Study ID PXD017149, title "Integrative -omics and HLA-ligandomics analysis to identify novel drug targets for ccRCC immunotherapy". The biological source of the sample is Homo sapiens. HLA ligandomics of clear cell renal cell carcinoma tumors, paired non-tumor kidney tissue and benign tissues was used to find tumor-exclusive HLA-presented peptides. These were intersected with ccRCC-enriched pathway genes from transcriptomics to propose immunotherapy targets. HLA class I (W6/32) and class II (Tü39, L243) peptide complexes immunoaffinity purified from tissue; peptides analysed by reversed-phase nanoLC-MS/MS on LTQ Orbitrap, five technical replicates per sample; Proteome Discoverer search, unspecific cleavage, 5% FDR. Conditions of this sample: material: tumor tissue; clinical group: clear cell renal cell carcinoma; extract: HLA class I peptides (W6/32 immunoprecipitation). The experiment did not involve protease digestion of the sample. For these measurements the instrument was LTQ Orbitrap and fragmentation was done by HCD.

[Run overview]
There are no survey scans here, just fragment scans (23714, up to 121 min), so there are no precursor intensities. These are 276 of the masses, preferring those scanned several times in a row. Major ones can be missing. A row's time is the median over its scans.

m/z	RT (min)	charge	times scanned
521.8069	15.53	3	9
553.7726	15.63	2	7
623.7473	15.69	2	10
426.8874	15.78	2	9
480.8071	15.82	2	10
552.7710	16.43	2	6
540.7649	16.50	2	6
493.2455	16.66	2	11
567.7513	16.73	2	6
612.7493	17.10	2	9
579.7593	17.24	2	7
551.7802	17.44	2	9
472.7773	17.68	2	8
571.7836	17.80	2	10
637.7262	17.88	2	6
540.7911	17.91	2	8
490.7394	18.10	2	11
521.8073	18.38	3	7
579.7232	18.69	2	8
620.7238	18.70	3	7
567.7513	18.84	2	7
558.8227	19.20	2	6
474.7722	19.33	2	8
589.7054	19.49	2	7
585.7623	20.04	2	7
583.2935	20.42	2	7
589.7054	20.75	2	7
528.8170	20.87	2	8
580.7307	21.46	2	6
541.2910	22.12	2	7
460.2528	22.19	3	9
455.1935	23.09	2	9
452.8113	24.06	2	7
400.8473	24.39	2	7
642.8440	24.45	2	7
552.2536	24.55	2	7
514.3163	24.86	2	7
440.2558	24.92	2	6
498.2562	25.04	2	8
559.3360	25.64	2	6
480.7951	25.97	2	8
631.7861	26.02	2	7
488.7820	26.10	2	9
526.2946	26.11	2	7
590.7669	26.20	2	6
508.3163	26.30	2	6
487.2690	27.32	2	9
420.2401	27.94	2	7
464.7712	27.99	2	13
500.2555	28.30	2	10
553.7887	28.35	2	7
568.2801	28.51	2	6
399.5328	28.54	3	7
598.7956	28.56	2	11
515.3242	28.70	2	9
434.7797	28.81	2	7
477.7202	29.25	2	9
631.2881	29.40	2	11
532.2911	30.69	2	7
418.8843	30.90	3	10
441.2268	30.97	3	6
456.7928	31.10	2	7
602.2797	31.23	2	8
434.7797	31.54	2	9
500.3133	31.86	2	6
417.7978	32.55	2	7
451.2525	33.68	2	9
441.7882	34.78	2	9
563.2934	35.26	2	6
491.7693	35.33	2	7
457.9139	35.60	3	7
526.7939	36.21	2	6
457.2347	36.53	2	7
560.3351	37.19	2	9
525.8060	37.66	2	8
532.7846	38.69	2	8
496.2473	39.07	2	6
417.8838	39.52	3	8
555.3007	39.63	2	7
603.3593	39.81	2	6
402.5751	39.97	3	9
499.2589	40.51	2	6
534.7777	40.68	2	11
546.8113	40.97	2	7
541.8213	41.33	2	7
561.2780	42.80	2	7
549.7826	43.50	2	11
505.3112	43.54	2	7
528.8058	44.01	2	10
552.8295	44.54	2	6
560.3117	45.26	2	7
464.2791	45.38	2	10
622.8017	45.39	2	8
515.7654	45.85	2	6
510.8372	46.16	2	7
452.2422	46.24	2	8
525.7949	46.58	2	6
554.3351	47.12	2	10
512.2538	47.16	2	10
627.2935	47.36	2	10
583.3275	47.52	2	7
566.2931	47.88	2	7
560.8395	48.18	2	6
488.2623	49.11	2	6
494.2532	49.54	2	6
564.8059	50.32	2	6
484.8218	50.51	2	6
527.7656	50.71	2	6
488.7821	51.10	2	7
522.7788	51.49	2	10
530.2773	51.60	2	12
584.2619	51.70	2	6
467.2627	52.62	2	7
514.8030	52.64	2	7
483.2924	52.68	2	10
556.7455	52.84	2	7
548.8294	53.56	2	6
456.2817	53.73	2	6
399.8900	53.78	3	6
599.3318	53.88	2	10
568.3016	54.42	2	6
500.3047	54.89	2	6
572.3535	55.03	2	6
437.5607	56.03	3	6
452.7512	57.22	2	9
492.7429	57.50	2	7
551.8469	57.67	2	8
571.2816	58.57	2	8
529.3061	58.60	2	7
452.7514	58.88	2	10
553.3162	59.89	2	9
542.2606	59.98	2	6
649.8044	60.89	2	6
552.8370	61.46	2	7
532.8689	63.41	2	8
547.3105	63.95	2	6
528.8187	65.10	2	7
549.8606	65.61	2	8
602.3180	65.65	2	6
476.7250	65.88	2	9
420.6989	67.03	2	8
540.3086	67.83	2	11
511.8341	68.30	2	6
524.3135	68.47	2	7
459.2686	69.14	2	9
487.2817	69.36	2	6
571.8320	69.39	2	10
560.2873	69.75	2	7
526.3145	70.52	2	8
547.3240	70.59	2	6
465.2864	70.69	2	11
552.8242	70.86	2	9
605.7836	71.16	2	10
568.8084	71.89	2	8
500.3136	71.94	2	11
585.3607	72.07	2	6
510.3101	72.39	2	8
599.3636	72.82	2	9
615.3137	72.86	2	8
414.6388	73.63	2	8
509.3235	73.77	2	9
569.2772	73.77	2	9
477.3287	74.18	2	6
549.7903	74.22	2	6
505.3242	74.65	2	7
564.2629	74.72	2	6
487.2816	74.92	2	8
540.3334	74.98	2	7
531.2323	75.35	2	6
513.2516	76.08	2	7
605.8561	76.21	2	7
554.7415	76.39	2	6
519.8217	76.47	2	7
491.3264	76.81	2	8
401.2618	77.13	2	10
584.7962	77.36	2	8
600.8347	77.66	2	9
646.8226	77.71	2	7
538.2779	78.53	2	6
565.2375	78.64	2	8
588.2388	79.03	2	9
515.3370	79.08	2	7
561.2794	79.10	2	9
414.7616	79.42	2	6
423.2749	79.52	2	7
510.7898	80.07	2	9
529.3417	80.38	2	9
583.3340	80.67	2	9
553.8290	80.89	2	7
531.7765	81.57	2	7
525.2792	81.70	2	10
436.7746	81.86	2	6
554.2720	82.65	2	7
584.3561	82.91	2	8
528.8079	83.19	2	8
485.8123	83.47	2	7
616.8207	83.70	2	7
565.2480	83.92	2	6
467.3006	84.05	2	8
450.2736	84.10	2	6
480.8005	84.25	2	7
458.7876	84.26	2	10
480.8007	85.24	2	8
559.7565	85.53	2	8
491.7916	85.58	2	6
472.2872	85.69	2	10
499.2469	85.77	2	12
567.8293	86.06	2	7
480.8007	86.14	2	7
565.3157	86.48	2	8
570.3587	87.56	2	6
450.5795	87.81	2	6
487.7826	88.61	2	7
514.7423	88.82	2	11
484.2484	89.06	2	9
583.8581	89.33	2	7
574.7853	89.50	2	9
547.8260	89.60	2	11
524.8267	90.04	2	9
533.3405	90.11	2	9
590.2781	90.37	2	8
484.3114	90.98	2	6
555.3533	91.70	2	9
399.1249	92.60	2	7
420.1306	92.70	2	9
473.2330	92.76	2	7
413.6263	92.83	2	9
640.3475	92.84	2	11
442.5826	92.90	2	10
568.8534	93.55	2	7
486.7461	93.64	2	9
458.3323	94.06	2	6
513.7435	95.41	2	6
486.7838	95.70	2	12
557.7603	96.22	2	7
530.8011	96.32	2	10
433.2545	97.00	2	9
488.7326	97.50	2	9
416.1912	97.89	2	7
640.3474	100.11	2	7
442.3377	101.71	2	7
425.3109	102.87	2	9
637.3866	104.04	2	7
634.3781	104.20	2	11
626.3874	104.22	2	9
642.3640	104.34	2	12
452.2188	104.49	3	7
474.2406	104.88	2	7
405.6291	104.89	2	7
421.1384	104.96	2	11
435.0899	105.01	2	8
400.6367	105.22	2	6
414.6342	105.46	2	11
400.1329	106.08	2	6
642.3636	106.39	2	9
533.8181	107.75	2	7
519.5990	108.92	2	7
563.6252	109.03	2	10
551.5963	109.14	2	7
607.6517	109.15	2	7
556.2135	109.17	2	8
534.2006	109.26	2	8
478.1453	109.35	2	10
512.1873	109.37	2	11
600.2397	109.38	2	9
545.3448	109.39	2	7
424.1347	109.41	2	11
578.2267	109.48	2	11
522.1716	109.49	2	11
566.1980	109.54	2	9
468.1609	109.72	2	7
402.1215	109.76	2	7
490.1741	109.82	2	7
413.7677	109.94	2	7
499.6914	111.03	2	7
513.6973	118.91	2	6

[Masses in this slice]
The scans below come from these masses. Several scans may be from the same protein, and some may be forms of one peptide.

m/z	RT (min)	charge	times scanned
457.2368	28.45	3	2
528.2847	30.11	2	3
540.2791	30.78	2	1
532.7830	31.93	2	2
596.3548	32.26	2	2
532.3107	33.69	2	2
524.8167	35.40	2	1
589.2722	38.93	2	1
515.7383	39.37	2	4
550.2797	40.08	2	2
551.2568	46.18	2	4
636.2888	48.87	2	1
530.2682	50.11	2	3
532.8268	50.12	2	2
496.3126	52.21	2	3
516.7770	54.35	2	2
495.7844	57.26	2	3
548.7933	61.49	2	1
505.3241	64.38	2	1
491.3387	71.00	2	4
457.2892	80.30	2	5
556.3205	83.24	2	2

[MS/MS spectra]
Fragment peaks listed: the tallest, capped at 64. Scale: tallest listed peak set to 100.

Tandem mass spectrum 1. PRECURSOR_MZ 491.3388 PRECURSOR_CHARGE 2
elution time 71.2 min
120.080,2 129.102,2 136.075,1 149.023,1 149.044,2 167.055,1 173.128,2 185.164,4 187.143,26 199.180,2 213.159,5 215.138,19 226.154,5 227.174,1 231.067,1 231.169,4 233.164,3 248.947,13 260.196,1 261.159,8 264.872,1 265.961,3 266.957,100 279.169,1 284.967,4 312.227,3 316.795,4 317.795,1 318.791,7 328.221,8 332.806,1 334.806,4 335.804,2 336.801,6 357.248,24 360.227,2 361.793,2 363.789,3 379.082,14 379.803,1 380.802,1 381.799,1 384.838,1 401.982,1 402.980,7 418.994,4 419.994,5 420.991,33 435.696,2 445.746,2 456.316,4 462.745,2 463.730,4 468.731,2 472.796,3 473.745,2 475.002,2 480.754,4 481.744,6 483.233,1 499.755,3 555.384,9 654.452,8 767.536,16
Suggested sequence: TLLVVVPKL
Assignment confidence: almost certain
From: V-type proton ATPase subunit C 1 (ATP6V1C1, P21283)
Peak identities: 187.143 a(2), 357.248 y(3), 215.138 b(2), 767.536 y(7), 555.384 y(5), 654.452 y(6), 328.221 b(3), 456.316 y(4), 312.227 internal LVV, 260.196 y(2)

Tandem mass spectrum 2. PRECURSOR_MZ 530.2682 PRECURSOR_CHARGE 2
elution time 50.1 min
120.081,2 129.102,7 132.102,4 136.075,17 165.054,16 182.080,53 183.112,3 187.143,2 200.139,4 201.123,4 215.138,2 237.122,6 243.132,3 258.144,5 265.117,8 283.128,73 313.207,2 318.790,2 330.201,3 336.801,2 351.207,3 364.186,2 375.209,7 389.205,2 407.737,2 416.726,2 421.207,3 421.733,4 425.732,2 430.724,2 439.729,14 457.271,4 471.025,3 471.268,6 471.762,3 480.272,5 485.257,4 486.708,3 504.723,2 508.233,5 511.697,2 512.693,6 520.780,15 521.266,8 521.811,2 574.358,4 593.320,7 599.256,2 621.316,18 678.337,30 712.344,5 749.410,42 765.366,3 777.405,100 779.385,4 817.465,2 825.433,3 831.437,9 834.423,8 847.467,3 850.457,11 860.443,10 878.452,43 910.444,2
Suggested sequence: GRYMIGVTY
Assignment confidence: almost certain
From: Filamin-B (FLNB, O75369)
Peak identities: 777.405 b(7), 283.128 y(2), 182.080 y(1), 878.452 b(8), 749.410 a(7), 678.337 b(6), 621.316 b(5), 136.075 imm(Y), 439.729 b(8)++, 850.457 a(8), 860.443 b(8)-H2O, 521.266 prec-H2O++, 265.117 y(2)-H2O, 593.320 a(5), 258.144 internal GVT, 508.233 b(4), 201.123 internal VT, 421.207 y(4)-H2O, 183.112 internal VT-H2O, 364.186 y(3)-H2O, 430.724 b(8)-H2O++, 389.205 b(7)++

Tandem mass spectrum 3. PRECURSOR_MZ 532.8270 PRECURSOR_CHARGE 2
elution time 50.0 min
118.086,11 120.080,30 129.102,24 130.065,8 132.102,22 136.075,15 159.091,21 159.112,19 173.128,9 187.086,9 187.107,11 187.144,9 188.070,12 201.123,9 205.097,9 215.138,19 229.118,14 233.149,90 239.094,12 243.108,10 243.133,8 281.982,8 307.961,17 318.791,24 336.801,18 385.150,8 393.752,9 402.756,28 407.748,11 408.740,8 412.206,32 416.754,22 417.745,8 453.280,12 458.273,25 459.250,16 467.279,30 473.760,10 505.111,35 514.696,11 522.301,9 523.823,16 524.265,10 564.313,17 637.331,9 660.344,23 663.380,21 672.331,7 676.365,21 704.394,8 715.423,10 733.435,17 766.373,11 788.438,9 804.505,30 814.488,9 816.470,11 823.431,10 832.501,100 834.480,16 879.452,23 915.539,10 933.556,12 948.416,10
Suggested sequence: KRLTFSVTL
Assignment confidence: highly likely
From: Integrin alpha-2 (ITGA2, P17301)
Peak identities: 832.501 b(7), 233.149 y(2), 467.279 b(8)++, 804.505 a(7), 120.080 imm(F), 458.273 b(8)-H2O++, 132.102 y(1), 416.754 b(7)++, 215.138 y(2)-H2O, 733.435 b(6), 523.823 prec-H2O++, 933.556 b(8), 407.748 b(7)-H2O++, 915.539 b(8)-H2O, 715.423 b(6)-H2O, 814.488 b(7)-H2O

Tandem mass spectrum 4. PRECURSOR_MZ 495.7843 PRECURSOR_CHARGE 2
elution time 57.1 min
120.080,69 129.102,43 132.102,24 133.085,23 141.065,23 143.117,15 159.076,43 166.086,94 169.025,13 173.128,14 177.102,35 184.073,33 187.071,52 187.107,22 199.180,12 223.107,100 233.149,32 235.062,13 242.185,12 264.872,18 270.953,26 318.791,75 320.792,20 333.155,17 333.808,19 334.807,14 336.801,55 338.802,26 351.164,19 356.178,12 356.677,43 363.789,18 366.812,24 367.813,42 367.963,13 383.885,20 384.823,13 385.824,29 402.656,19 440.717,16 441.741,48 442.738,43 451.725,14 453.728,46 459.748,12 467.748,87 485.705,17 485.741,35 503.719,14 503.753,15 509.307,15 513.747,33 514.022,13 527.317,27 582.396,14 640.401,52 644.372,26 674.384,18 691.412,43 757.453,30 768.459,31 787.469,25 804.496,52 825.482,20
Suggested sequence: GEIKVLQGF
Assignment confidence: almost certain
From: Golgi-associated PDZ and coiled-coil motif-containing protein (GOPC, Q9HD26)
Peak identities: 223.107 y(2), 166.086 y(1), 120.080 imm(F), 804.496 y(7), 640.401 b(6), 187.071 b(2), 159.076 a(2), 691.412 y(6), 768.459 b(7), 527.317 b(5), 787.469 y(7)-NH3, 825.482 b(8), 351.164 y(3), 674.384 y(6)-NH3, 333.155 y(3)-H2O, 509.307 b(5)-H2O

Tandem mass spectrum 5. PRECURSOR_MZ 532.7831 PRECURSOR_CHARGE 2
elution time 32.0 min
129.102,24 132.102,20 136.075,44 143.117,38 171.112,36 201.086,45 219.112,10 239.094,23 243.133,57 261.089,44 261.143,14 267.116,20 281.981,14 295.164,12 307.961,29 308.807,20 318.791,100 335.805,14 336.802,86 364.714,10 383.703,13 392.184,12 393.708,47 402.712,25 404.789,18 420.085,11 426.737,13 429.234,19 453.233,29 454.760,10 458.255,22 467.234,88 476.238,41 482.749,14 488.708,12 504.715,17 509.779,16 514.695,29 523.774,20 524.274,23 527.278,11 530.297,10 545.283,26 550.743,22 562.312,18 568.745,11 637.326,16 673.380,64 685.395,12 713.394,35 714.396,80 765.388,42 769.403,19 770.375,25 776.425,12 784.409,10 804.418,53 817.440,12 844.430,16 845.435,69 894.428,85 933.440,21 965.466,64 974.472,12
Suggested sequence: RMVASKMEL
Assignment confidence: almost certain
From: Proteasome subunit beta type-10 (PSMB10, P40306)
Peak identities: 467.234 b(8)++, 673.380 b(6), 243.133 y(2)-H2O, 804.418 b(7), 393.708 b(7)-H2O++, 545.283 b(5), 402.712 b(7)++, 524.274 prec-H2O++ isotope, 458.255 b(4), 132.102 y(1), 523.774 prec-H2O++, 261.143 y(2), 776.425 a(7), 392.184 y(3), 527.278 b(5)-H2O

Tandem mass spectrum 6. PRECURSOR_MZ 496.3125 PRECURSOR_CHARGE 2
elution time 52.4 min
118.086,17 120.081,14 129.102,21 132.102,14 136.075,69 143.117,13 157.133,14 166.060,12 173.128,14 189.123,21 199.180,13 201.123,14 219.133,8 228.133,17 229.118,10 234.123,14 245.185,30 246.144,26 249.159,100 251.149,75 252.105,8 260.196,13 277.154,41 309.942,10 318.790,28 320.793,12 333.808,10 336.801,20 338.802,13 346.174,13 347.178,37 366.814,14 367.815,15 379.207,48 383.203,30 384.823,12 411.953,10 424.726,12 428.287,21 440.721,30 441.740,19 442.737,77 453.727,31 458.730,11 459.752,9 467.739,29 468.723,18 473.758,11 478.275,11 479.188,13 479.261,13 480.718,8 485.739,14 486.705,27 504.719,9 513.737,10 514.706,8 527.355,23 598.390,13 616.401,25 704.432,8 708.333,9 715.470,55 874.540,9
Suggested sequence: YLVTKVVAV
Assignment confidence: almost certain
From: Protocadherin beta-6 (PCDHB6, Q9Y5E3) (or a close relative)
Peak identities: 249.159 a(2), 136.075 imm(Y), 715.470 y(7), 277.154 b(2), 616.401 y(6), 189.123 y(2), 428.287 internal VTKV, 118.086 y(1), 598.390 y(6)-H2O, 874.540 b(8), 704.432 b(6)

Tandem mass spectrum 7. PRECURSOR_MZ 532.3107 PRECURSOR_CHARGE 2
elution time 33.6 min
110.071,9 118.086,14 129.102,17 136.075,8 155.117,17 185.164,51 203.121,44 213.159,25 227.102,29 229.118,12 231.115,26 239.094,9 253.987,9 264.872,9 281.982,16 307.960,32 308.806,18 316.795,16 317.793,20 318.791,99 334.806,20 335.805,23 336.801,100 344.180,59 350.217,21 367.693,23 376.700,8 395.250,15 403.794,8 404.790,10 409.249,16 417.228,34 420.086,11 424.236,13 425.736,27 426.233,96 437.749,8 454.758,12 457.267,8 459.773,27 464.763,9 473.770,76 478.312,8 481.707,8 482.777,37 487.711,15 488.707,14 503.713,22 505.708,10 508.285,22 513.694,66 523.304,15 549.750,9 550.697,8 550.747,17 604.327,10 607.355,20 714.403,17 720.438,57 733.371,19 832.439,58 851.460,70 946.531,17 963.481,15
Suggested sequence: VLHKELPEV
Assignment confidence: almost certain
From: Monoglyceride lipase (MGLL, Q99685)
Peak identities: 426.233 y(7)++, 473.770 b(8)++, 851.460 y(7), 344.180 y(3), 720.438 b(6), 185.164 a(2), 482.777 y(8)++, 417.228 y(7)-H2O++, 227.102 internal PE, 213.159 b(2), 508.285 internal LHKE, 350.217 b(3), 607.355 b(5), 714.403 y(6), 946.531 b(8), 409.249 b(7)++, 523.304 prec-H2O++, 118.086 y(1), 229.118 y(2)-H2O, 464.763 b(8)-H2O++, 110.071 imm(H), 457.267 y(4), 478.312 b(4)

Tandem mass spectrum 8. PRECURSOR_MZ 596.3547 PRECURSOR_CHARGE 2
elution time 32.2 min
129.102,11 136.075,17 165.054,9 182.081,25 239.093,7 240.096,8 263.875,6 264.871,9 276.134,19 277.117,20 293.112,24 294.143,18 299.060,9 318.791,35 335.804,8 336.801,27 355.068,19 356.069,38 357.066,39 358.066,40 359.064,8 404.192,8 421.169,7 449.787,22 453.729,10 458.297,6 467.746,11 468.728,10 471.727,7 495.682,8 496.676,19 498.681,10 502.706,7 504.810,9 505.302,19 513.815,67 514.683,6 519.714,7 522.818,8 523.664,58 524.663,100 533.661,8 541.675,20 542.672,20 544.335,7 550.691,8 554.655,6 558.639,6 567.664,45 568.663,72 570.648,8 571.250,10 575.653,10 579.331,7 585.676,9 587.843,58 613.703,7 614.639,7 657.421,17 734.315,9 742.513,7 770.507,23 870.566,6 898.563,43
Suggested sequence: KRKMILQQF
Assignment confidence: almost certain
From: DNA replication licensing factor MCM2 (MCM2, P49736)
Peak identities: 513.815 b(8)++, 587.843 prec-NH3++, 898.563 b(7), 770.507 b(6), 449.787 b(7)++, 277.117 y(2)-NH3, 276.134 y(2)-H2O, 505.302 b(8)-NH3++, 294.143 y(2), 657.421 b(5), 504.810 b(8)-H2O++, 404.192 y(3)-H2O, 742.513 a(6), 544.335 b(4), 870.566 a(7)

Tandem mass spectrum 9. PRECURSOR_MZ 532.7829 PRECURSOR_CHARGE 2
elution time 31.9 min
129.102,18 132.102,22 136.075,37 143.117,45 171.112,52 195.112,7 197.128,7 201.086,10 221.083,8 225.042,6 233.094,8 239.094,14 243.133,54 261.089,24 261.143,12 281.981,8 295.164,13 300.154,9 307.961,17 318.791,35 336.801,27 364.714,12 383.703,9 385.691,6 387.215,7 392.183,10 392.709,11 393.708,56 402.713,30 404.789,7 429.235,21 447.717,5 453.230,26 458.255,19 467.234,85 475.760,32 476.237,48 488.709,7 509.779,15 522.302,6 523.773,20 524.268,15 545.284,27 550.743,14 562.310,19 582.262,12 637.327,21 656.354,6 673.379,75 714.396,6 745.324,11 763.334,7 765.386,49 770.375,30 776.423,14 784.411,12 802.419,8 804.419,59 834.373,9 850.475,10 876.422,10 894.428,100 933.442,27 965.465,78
The same precursor as scan 5 and at about the same time. Shared peaks include scan 5's b(5), b(6), b(7), b(7)++, b(8)++, y(1), y(2) and y(3).
Suggested sequence: RMVASKMEL
Assignment confidence: almost certain
From: Proteasome subunit beta type-10 (PSMB10, P40306)
Peak identities: 467.234 b(8)++, 673.379 b(6), 804.419 b(7), 393.708 b(7)-H2O++, 243.133 y(2)-H2O, 402.713 b(7)++, 545.284 b(5), 132.102 y(1), 523.773 prec-H2O++, 458.255 b(4), 524.268 prec-NH3++, 776.423 a(7), 261.143 y(2), 392.183 y(3), 387.215 b(3), 656.354 b(6)-NH3

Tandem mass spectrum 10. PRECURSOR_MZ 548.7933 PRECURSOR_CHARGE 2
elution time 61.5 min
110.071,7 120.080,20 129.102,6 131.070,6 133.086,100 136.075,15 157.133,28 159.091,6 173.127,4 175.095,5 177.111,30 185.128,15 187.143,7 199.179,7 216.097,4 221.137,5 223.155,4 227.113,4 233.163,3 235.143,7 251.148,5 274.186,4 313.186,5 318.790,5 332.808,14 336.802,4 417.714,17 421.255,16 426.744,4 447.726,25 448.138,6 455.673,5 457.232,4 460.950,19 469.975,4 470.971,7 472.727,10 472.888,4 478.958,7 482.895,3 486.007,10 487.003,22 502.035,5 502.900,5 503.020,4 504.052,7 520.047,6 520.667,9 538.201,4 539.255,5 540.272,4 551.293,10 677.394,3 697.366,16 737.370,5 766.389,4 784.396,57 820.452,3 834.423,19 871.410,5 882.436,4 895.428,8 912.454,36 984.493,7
Suggested sequence: ALQSFEFRV
Assignment confidence: almost certain
From: Protocadherin beta-6 (PCDHB6, Q9Y5E3)
Peak identities: 784.396 y(6), 912.454 y(7), 157.133 a(2), 447.726 y(7)-H2O++, 120.080 imm(F), 697.366 y(5), 421.255 y(3), 185.128 b(2), 895.428 y(7)-NH3, 313.186 b(3), 766.389 y(6)-H2O, 540.272 prec-NH3++, 274.186 y(2)

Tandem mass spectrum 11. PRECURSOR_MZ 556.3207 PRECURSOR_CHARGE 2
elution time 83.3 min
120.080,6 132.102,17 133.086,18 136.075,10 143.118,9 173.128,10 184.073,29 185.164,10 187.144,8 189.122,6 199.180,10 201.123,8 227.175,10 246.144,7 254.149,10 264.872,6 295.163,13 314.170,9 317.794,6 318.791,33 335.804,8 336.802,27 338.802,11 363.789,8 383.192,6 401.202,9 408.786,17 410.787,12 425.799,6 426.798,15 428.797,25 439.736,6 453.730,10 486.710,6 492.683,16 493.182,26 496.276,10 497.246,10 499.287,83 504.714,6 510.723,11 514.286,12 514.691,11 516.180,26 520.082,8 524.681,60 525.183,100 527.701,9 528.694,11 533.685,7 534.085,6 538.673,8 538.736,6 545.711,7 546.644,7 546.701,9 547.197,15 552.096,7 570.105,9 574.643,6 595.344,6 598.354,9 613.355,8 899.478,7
Suggested sequence: SLAELVPGVGGI
Assignment confidence: almost certain
From: Intraflagellar transport protein 140 homolog (IFT140, Q96RY7)
Peak identities: 499.287 y(6), 132.102 y(1), 514.286 b(5), 173.128 a(2), 496.276 b(5)-H2O, 254.149 b(3)-H2O, 598.354 y(7), 314.170 internal LAE, 401.202 b(4), 201.123 b(2), 613.355 b(6), 246.144 y(3), 595.344 b(6)-H2O, 189.122 y(2), 383.192 b(4)-H2O

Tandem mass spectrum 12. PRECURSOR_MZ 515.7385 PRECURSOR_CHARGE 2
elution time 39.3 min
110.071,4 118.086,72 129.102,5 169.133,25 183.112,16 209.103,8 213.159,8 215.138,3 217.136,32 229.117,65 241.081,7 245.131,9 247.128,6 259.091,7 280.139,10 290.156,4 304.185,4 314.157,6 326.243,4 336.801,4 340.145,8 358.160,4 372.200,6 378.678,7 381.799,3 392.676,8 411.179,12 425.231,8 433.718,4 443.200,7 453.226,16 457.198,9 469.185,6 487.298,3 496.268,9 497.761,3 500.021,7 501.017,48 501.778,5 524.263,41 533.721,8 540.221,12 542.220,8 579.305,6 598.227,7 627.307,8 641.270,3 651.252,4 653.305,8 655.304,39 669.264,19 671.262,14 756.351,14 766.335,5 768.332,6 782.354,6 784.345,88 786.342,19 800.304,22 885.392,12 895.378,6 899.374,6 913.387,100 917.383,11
Suggested sequence: LMAHAMEEV
Assignment confidence: almost certain
From: KH domain-containing, RNA-binding, signal transduction-associated protein 1 (KHDRBS1, Q07666)
Peak identities: 913.387 b(8), 784.345 b(7), 118.086 y(1), 229.117 y(2)-H2O, 524.263 b(5), 655.304 b(6), 217.136 a(2), 786.342 y(7), 453.226 b(4), 756.351 a(7), 411.179 internal MAHA, 885.392 a(8), 917.383 y(8), 280.139 internal AHA, 245.131 b(2), 457.198 b(8)++, 496.268 a(5), 392.676 b(7)++, 627.307 a(6), 209.103 internal AH, 425.231 a(4), 340.145 internal MAH, 259.091 internal EE, 241.081 internal EE-H2O, 768.332 y(7)-H2O, 247.128 y(2), 895.378 b(8)-H2O, 899.374 y(8)-H2O, 469.185 internal HAME, 766.335 b(7)-H2O, 110.071 imm(H), 358.160 y(6)++

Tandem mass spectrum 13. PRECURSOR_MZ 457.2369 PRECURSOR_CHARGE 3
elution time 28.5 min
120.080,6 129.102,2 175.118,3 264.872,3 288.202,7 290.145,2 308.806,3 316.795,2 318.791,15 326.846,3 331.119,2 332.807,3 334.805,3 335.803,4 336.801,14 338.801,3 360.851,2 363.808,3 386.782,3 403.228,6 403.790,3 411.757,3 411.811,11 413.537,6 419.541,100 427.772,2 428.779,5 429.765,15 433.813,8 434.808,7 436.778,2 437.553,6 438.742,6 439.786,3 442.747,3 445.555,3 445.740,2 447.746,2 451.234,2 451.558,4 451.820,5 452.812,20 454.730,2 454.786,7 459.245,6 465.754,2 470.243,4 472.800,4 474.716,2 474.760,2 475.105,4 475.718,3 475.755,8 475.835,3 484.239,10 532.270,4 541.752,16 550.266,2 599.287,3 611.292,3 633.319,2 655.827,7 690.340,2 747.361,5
Suggested sequence: RRYFGGTEDRL
Assignment confidence: almost certain
From: Fascin (FSCN1, Q16658)
Peak identities: 541.752 b(9)++, 484.239 b(8)++, 288.202 y(2), 120.080 imm(F), 403.228 y(3), 459.245 b(3)-NH3, 747.361 y(7), 532.270 y(4), 451.558 prec-NH3+++, 611.292 b(10)-NH3++, 451.234 prec-H2O+++, 690.340 y(6), 633.319 y(5)

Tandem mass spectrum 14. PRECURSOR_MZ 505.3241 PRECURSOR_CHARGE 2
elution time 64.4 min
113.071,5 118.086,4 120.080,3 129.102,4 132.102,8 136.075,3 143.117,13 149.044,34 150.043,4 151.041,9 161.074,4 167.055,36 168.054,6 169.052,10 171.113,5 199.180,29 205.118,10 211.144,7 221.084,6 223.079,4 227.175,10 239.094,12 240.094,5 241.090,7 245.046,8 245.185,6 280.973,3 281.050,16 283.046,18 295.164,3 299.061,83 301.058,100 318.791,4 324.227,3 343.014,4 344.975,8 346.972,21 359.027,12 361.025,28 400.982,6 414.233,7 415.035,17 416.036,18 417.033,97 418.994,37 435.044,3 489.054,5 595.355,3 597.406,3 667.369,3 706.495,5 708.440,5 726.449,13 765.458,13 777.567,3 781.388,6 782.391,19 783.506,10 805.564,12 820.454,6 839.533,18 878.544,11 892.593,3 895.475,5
Suggested sequence: GLLERPVLL
Assignment confidence: highly likely
From: Ciliogenesis and planar polarity effector 2 (CPLANE2, Q9BU20)
Peak identities: 839.533 y(7), 143.117 a(2), 726.449 y(6), 765.458 b(7), 878.544 b(8), 227.175 y(2)-H2O, 132.102 y(1), 245.185 y(2), 171.113 b(2), 708.440 y(6)-H2O, 597.406 y(5)

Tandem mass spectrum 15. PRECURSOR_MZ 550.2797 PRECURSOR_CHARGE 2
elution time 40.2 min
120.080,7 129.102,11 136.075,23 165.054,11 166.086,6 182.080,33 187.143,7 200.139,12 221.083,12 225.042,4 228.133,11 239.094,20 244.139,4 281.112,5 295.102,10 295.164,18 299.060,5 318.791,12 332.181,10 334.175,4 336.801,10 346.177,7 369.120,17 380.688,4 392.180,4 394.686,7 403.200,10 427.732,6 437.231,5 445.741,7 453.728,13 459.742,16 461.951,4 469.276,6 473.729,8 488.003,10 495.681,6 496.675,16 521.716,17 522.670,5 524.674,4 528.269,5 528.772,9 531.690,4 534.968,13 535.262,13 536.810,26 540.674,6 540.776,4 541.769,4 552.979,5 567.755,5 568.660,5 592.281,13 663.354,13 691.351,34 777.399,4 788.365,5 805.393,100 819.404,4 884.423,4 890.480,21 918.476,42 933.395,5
Suggested sequence: SRYQGVNLY
Assignment confidence: almost certain
From: Polyadenylate-binding protein 4 (PABPC4, Q13310)
Peak identities: 805.393 b(7), 918.476 b(8), 691.351 b(6), 182.080 y(1), 136.075 imm(Y), 890.480 a(8), 295.164 y(2), 459.742 b(8)++, 592.281 b(5), 663.354 a(6), 535.262 b(4), 200.139 internal NL-CO, 228.133 internal NL, 403.200 b(7)++, 394.686 b(7)-NH3++, 346.177 b(6)++, 788.365 b(7)-NH3, 244.139 b(2), 392.180 y(3)-NH3, 777.399 a(7), 541.769 prec-NH3++

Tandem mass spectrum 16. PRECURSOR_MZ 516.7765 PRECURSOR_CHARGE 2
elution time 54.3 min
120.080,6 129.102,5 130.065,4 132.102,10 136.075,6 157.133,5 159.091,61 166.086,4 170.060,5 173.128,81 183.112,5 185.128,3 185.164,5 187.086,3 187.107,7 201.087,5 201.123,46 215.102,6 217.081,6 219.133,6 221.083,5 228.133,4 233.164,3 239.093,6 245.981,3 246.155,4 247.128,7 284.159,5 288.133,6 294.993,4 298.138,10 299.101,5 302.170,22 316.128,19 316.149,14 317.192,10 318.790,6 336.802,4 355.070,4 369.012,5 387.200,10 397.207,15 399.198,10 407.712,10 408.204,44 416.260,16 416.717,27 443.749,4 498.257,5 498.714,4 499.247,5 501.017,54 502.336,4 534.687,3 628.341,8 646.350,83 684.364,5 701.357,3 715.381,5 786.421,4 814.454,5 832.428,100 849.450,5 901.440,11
Suggested sequence: SLWETVARA
Assignment confidence: highly likely
From: Integrator complex assembly factor BRAT1 (BRAT1, Q6PJG6)
Peak identities: 832.428 y(7), 646.350 y(6), 173.128 a(2), 159.091 imm(W), 201.123 b(2), 408.204 y(7)-NH3++, 416.717 y(7)++, 316.128 internal WE, 416.260 y(4), 317.192 y(3), 407.712 y(7)-H2O++, 387.200 b(3), 628.341 y(6)-H2O, 288.133 internal WE-CO, 183.112 b(2)-H2O, 246.155 y(2)

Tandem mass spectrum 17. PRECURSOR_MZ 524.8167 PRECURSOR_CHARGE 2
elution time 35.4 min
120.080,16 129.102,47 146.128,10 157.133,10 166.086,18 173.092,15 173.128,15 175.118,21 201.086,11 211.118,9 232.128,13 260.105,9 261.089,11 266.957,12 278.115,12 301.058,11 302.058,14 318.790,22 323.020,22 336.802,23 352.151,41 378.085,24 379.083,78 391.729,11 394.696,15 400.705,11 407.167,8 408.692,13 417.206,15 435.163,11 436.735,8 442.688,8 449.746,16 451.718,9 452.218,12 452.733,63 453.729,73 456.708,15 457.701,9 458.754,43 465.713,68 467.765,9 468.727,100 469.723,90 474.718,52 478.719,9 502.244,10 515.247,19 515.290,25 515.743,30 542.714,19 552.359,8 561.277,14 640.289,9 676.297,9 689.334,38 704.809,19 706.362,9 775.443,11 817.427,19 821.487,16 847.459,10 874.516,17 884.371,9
Suggested sequence: ARTSVFLVR
Assignment confidence: highly likely
From: Gem-associated protein 5 (GEMIN5, Q8TEQ6)
Peak identities: 515.290 b(5), 175.118 y(1), 874.516 b(8), 821.487 y(7), 120.080 imm(F), 775.443 b(7), 211.118 b(2)-NH3

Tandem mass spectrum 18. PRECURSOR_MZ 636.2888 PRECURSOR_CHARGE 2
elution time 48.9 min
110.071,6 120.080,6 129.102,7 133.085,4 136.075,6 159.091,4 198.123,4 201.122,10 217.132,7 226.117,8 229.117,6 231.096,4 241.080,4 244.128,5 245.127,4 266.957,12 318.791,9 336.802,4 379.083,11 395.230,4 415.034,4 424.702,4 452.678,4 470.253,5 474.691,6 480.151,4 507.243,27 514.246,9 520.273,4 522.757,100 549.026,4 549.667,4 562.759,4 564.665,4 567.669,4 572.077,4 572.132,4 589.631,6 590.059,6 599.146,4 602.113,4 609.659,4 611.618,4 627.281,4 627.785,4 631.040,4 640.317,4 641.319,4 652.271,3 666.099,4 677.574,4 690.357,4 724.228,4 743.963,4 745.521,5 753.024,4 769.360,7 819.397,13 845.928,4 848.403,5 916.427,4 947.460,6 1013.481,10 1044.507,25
Suggested sequence: EEPFELSHHF
Assignment confidence: highly likely
From: Microcephalin (MCPH1, Q8NEM0)
Peak identities: 507.243 y(8)++, 1013.481 y(8), 769.360 y(6), 120.080 imm(F), 110.071 imm(H), 231.096 a(2), 241.080 b(2)-H2O, 916.427 y(7), 562.759 y(9)-H2O++, 640.317 y(5), 627.785 prec-H2O++ isotope, 627.281 prec-H2O++

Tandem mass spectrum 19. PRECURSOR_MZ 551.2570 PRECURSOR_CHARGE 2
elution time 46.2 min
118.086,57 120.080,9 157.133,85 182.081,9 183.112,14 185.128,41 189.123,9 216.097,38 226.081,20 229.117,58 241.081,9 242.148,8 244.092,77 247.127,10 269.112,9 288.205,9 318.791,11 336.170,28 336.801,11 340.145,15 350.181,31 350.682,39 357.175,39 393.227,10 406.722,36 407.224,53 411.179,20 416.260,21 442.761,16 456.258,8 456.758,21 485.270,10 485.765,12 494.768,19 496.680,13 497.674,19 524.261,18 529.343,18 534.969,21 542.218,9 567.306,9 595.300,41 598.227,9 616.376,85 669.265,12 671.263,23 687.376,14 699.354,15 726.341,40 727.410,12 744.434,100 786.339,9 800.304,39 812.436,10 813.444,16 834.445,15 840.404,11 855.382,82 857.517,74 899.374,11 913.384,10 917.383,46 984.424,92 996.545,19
Relative to scan 12, the neutral mass is about 71.04 Da heavier. Shared peaks include that scan's y(1), y(2), y(7) and y(8). Shifted by that mass: scan 12's b(4) to 524.261 (b(5) here), b(5) to 595.300 (b(6) here), b(6) to 726.341 (b(7) here), b(7) to 855.382 (b(8) here), b(8) to 984.424 (b(9) here).
Suggested sequence: ALMAHAMEEV
Assignment confidence: almost certain
From: KH domain-containing, RNA-binding, signal transduction-associated protein 1 (KHDRBS1, Q07666)
Peak identities: 984.424 b(9), 157.133 a(2), 855.382 b(8), 229.117 y(2)-H2O, 118.086 y(1), 917.383 y(8), 185.128 b(2), 595.300 b(6), 726.341 b(7), 411.179 internal MAHA, 524.261 b(5), 340.145 internal MAH, 899.374 y(8)-H2O, 247.127 y(2), 567.306 a(6), 786.339 y(7)

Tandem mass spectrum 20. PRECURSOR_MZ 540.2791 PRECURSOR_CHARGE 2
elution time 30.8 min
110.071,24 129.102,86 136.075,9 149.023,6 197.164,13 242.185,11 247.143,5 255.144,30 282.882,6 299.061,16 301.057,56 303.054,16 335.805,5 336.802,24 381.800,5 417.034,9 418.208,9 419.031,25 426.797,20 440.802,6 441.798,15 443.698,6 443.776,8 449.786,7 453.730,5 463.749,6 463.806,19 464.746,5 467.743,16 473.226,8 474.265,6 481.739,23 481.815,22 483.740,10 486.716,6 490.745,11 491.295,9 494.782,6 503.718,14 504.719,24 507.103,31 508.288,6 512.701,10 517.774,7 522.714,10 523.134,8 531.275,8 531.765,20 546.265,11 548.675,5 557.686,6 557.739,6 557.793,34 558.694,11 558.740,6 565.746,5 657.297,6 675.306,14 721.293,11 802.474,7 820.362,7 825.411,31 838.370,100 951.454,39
Suggested sequence: KIYEGAYHV
Assignment confidence: almost certain
From: Monoglyceride lipase (MGLL, Q99685)
Peak identities: 838.370 y(7), 951.454 y(8), 825.411 b(7), 255.144 y(2), 110.071 imm(H), 481.739 b(8)++, 531.765 prec-NH3++, 675.306 y(6), 546.265 y(5), 242.185 b(2), 418.208 y(3), 136.075 imm(Y), 531.275 prec-H2O++, 473.226 b(8)-NH3++, 820.362 y(7)-H2O, 657.297 y(6)-H2O

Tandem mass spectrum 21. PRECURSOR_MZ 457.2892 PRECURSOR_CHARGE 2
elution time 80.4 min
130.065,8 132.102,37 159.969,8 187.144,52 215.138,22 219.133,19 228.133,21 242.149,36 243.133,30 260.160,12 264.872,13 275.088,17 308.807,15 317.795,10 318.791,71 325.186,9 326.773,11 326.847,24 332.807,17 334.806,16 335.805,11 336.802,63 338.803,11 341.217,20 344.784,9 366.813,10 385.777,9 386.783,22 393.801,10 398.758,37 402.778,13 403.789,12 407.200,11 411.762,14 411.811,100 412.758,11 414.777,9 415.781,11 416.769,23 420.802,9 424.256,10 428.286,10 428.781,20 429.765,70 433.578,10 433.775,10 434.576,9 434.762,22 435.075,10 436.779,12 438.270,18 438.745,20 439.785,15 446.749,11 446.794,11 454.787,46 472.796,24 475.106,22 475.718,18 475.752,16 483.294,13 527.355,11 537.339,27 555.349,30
Suggested sequence: GLLGTLVQL
Assignment confidence: more likely than not
Close rivals: AVAVITVQL (less likely)
More than one sequence is compatible with the scan.
From: Catenin beta-1 (CTNNB1, P35222), if the peptide is right
Peak identities (best match): 132.102 y(1), 242.149 y(2)-H2O, 555.349 b(6), 243.133 y(2)-NH3, 537.339 b(6)-H2O, 341.217 b(4), 260.160 y(2), 527.355 a(6), 424.256 b(5)-H2O

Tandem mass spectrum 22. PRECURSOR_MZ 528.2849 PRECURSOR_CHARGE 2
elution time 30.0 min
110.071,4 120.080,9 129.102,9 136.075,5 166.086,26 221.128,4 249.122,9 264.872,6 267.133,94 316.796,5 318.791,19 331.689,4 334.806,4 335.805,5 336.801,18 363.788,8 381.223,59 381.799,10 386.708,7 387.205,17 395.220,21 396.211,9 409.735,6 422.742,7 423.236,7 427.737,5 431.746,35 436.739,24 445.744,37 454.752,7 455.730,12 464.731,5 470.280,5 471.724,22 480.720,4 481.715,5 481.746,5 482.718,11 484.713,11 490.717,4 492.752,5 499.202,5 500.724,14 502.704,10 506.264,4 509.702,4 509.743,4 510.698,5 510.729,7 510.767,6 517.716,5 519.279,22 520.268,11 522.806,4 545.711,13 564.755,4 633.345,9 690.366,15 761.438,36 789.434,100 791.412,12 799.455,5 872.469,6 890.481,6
Suggested sequence: ARKNYGVTF
Assignment confidence: almost certain
From: Probable glutathione peroxidase 8 (GPX8, Q8TED1)
Peak identities: 789.434 b(7), 267.133 y(2), 445.744 b(8)++, 761.438 a(7), 166.086 y(1), 436.739 b(8)-H2O++, 519.279 prec-H2O++, 395.220 b(7)++, 690.366 b(6), 120.080 imm(F), 633.345 b(5), 249.122 y(2)-H2O, 386.708 b(7)-NH3++, 890.481 b(8), 872.469 b(8)-H2O, 470.280 b(4), 136.075 imm(Y)

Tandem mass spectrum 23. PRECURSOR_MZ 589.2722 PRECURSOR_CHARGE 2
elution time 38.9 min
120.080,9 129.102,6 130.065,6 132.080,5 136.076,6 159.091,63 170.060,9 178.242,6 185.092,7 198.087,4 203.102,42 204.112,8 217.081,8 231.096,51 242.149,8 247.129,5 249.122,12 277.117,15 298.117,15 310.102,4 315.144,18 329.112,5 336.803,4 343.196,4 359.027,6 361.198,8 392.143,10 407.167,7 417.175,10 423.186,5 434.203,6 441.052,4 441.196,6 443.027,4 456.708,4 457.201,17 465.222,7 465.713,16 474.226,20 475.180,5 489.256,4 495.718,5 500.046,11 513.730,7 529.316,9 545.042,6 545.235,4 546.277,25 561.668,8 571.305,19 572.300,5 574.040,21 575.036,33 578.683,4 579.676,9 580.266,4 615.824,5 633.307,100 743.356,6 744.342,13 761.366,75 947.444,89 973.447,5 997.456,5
Suggested sequence: TEWQSGQRW
Assignment confidence: almost certain
From: Apolipoprotein E (APOE, P02649)
Peak identities: 633.307 y(5), 947.444 y(7), 761.366 y(6), 159.091 imm(W), 231.096 b(2), 203.102 a(2), 546.277 y(4), 474.226 y(7)++, 315.144 internal WQ, 465.713 y(7)-NH3++, 744.342 y(6)-NH3, 417.175 b(3), 361.198 y(2), 465.222 y(7)-H2O++, 743.356 y(6)-H2O, 973.447 b(8), 580.266 prec-H2O++, 489.256 y(3), 545.235 b(4)

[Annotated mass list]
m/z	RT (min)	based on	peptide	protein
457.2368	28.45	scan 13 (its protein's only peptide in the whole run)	RRYFGGTEDRL	FSCN1 (rests on one peptide)
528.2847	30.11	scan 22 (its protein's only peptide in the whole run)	ARKNYGVTF	GPX8 (rests on one peptide)
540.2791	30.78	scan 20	KIYEGAYHV	MGLL
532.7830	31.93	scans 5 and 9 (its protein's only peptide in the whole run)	RMVASKMEL	PSMB10 (rests on one peptide)
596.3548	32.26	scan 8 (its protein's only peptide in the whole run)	KRKMILQQF	MCM2 (rests on one peptide)
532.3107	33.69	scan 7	VLHKELPEV	MGLL
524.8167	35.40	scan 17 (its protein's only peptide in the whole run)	ARTSVFLVR	GEMIN5 (rests on one peptide)
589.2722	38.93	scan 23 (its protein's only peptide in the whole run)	TEWQSGQRW	APOE (rests on one peptide)
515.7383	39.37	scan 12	LMAHAMEEV	KHDRBS1
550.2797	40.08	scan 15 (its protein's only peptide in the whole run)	SRYQGVNLY	PABPC4 (rests on one peptide)
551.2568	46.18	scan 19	ALMAHAMEEV	KHDRBS1
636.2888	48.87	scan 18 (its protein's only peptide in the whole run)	EEPFELSHHF	MCPH1 (rests on one peptide)
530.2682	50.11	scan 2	GRYMIGVTY	FLNB
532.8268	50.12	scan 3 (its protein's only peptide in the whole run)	KRLTFSVTL	ITGA2 (rests on one peptide)
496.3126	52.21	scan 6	YLVTKVVAV	PCDHB6 (or a close relative)
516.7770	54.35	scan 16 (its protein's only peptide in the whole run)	SLWETVARA	BRAT1 (rests on one peptide)
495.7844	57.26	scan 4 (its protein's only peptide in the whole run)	GEIKVLQGF	GOPC (rests on one peptide)
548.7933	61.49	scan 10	ALQSFEFRV	PCDHB6
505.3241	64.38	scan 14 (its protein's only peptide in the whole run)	GLLERPVLL	CPLANE2 (rests on one peptide)
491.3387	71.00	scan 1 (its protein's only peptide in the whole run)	TLLVVVPKL	ATP6V1C1 (rests on one peptide)
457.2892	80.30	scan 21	GLLGTLVQL (uncertain)	CTNNB1, if the peptide is right
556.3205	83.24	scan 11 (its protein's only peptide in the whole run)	SLAELVPGVGGI	IFT140 (rests on one peptide)

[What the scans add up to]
- Scans 6 and 10: 2 peptides of Protocadherin beta-6 (PCDHB6, Q9Y5E3). These scans cover residues 521-529 and 582-590 of its 794 residues. 1 of the peptides could also come from a close relative.
- Scans 7 and 20: 2 peptides of Monoglyceride lipase (MGLL, Q99685). These scans cover residues 262-278 of its 303 residues.
- Scans 12 and 19: 2 peptides of KH domain-containing, RNA-binding, signal transduction-associated protein 1 (KHDRBS1, Q07666). These scans cover residues 242-251 of its 443 residues.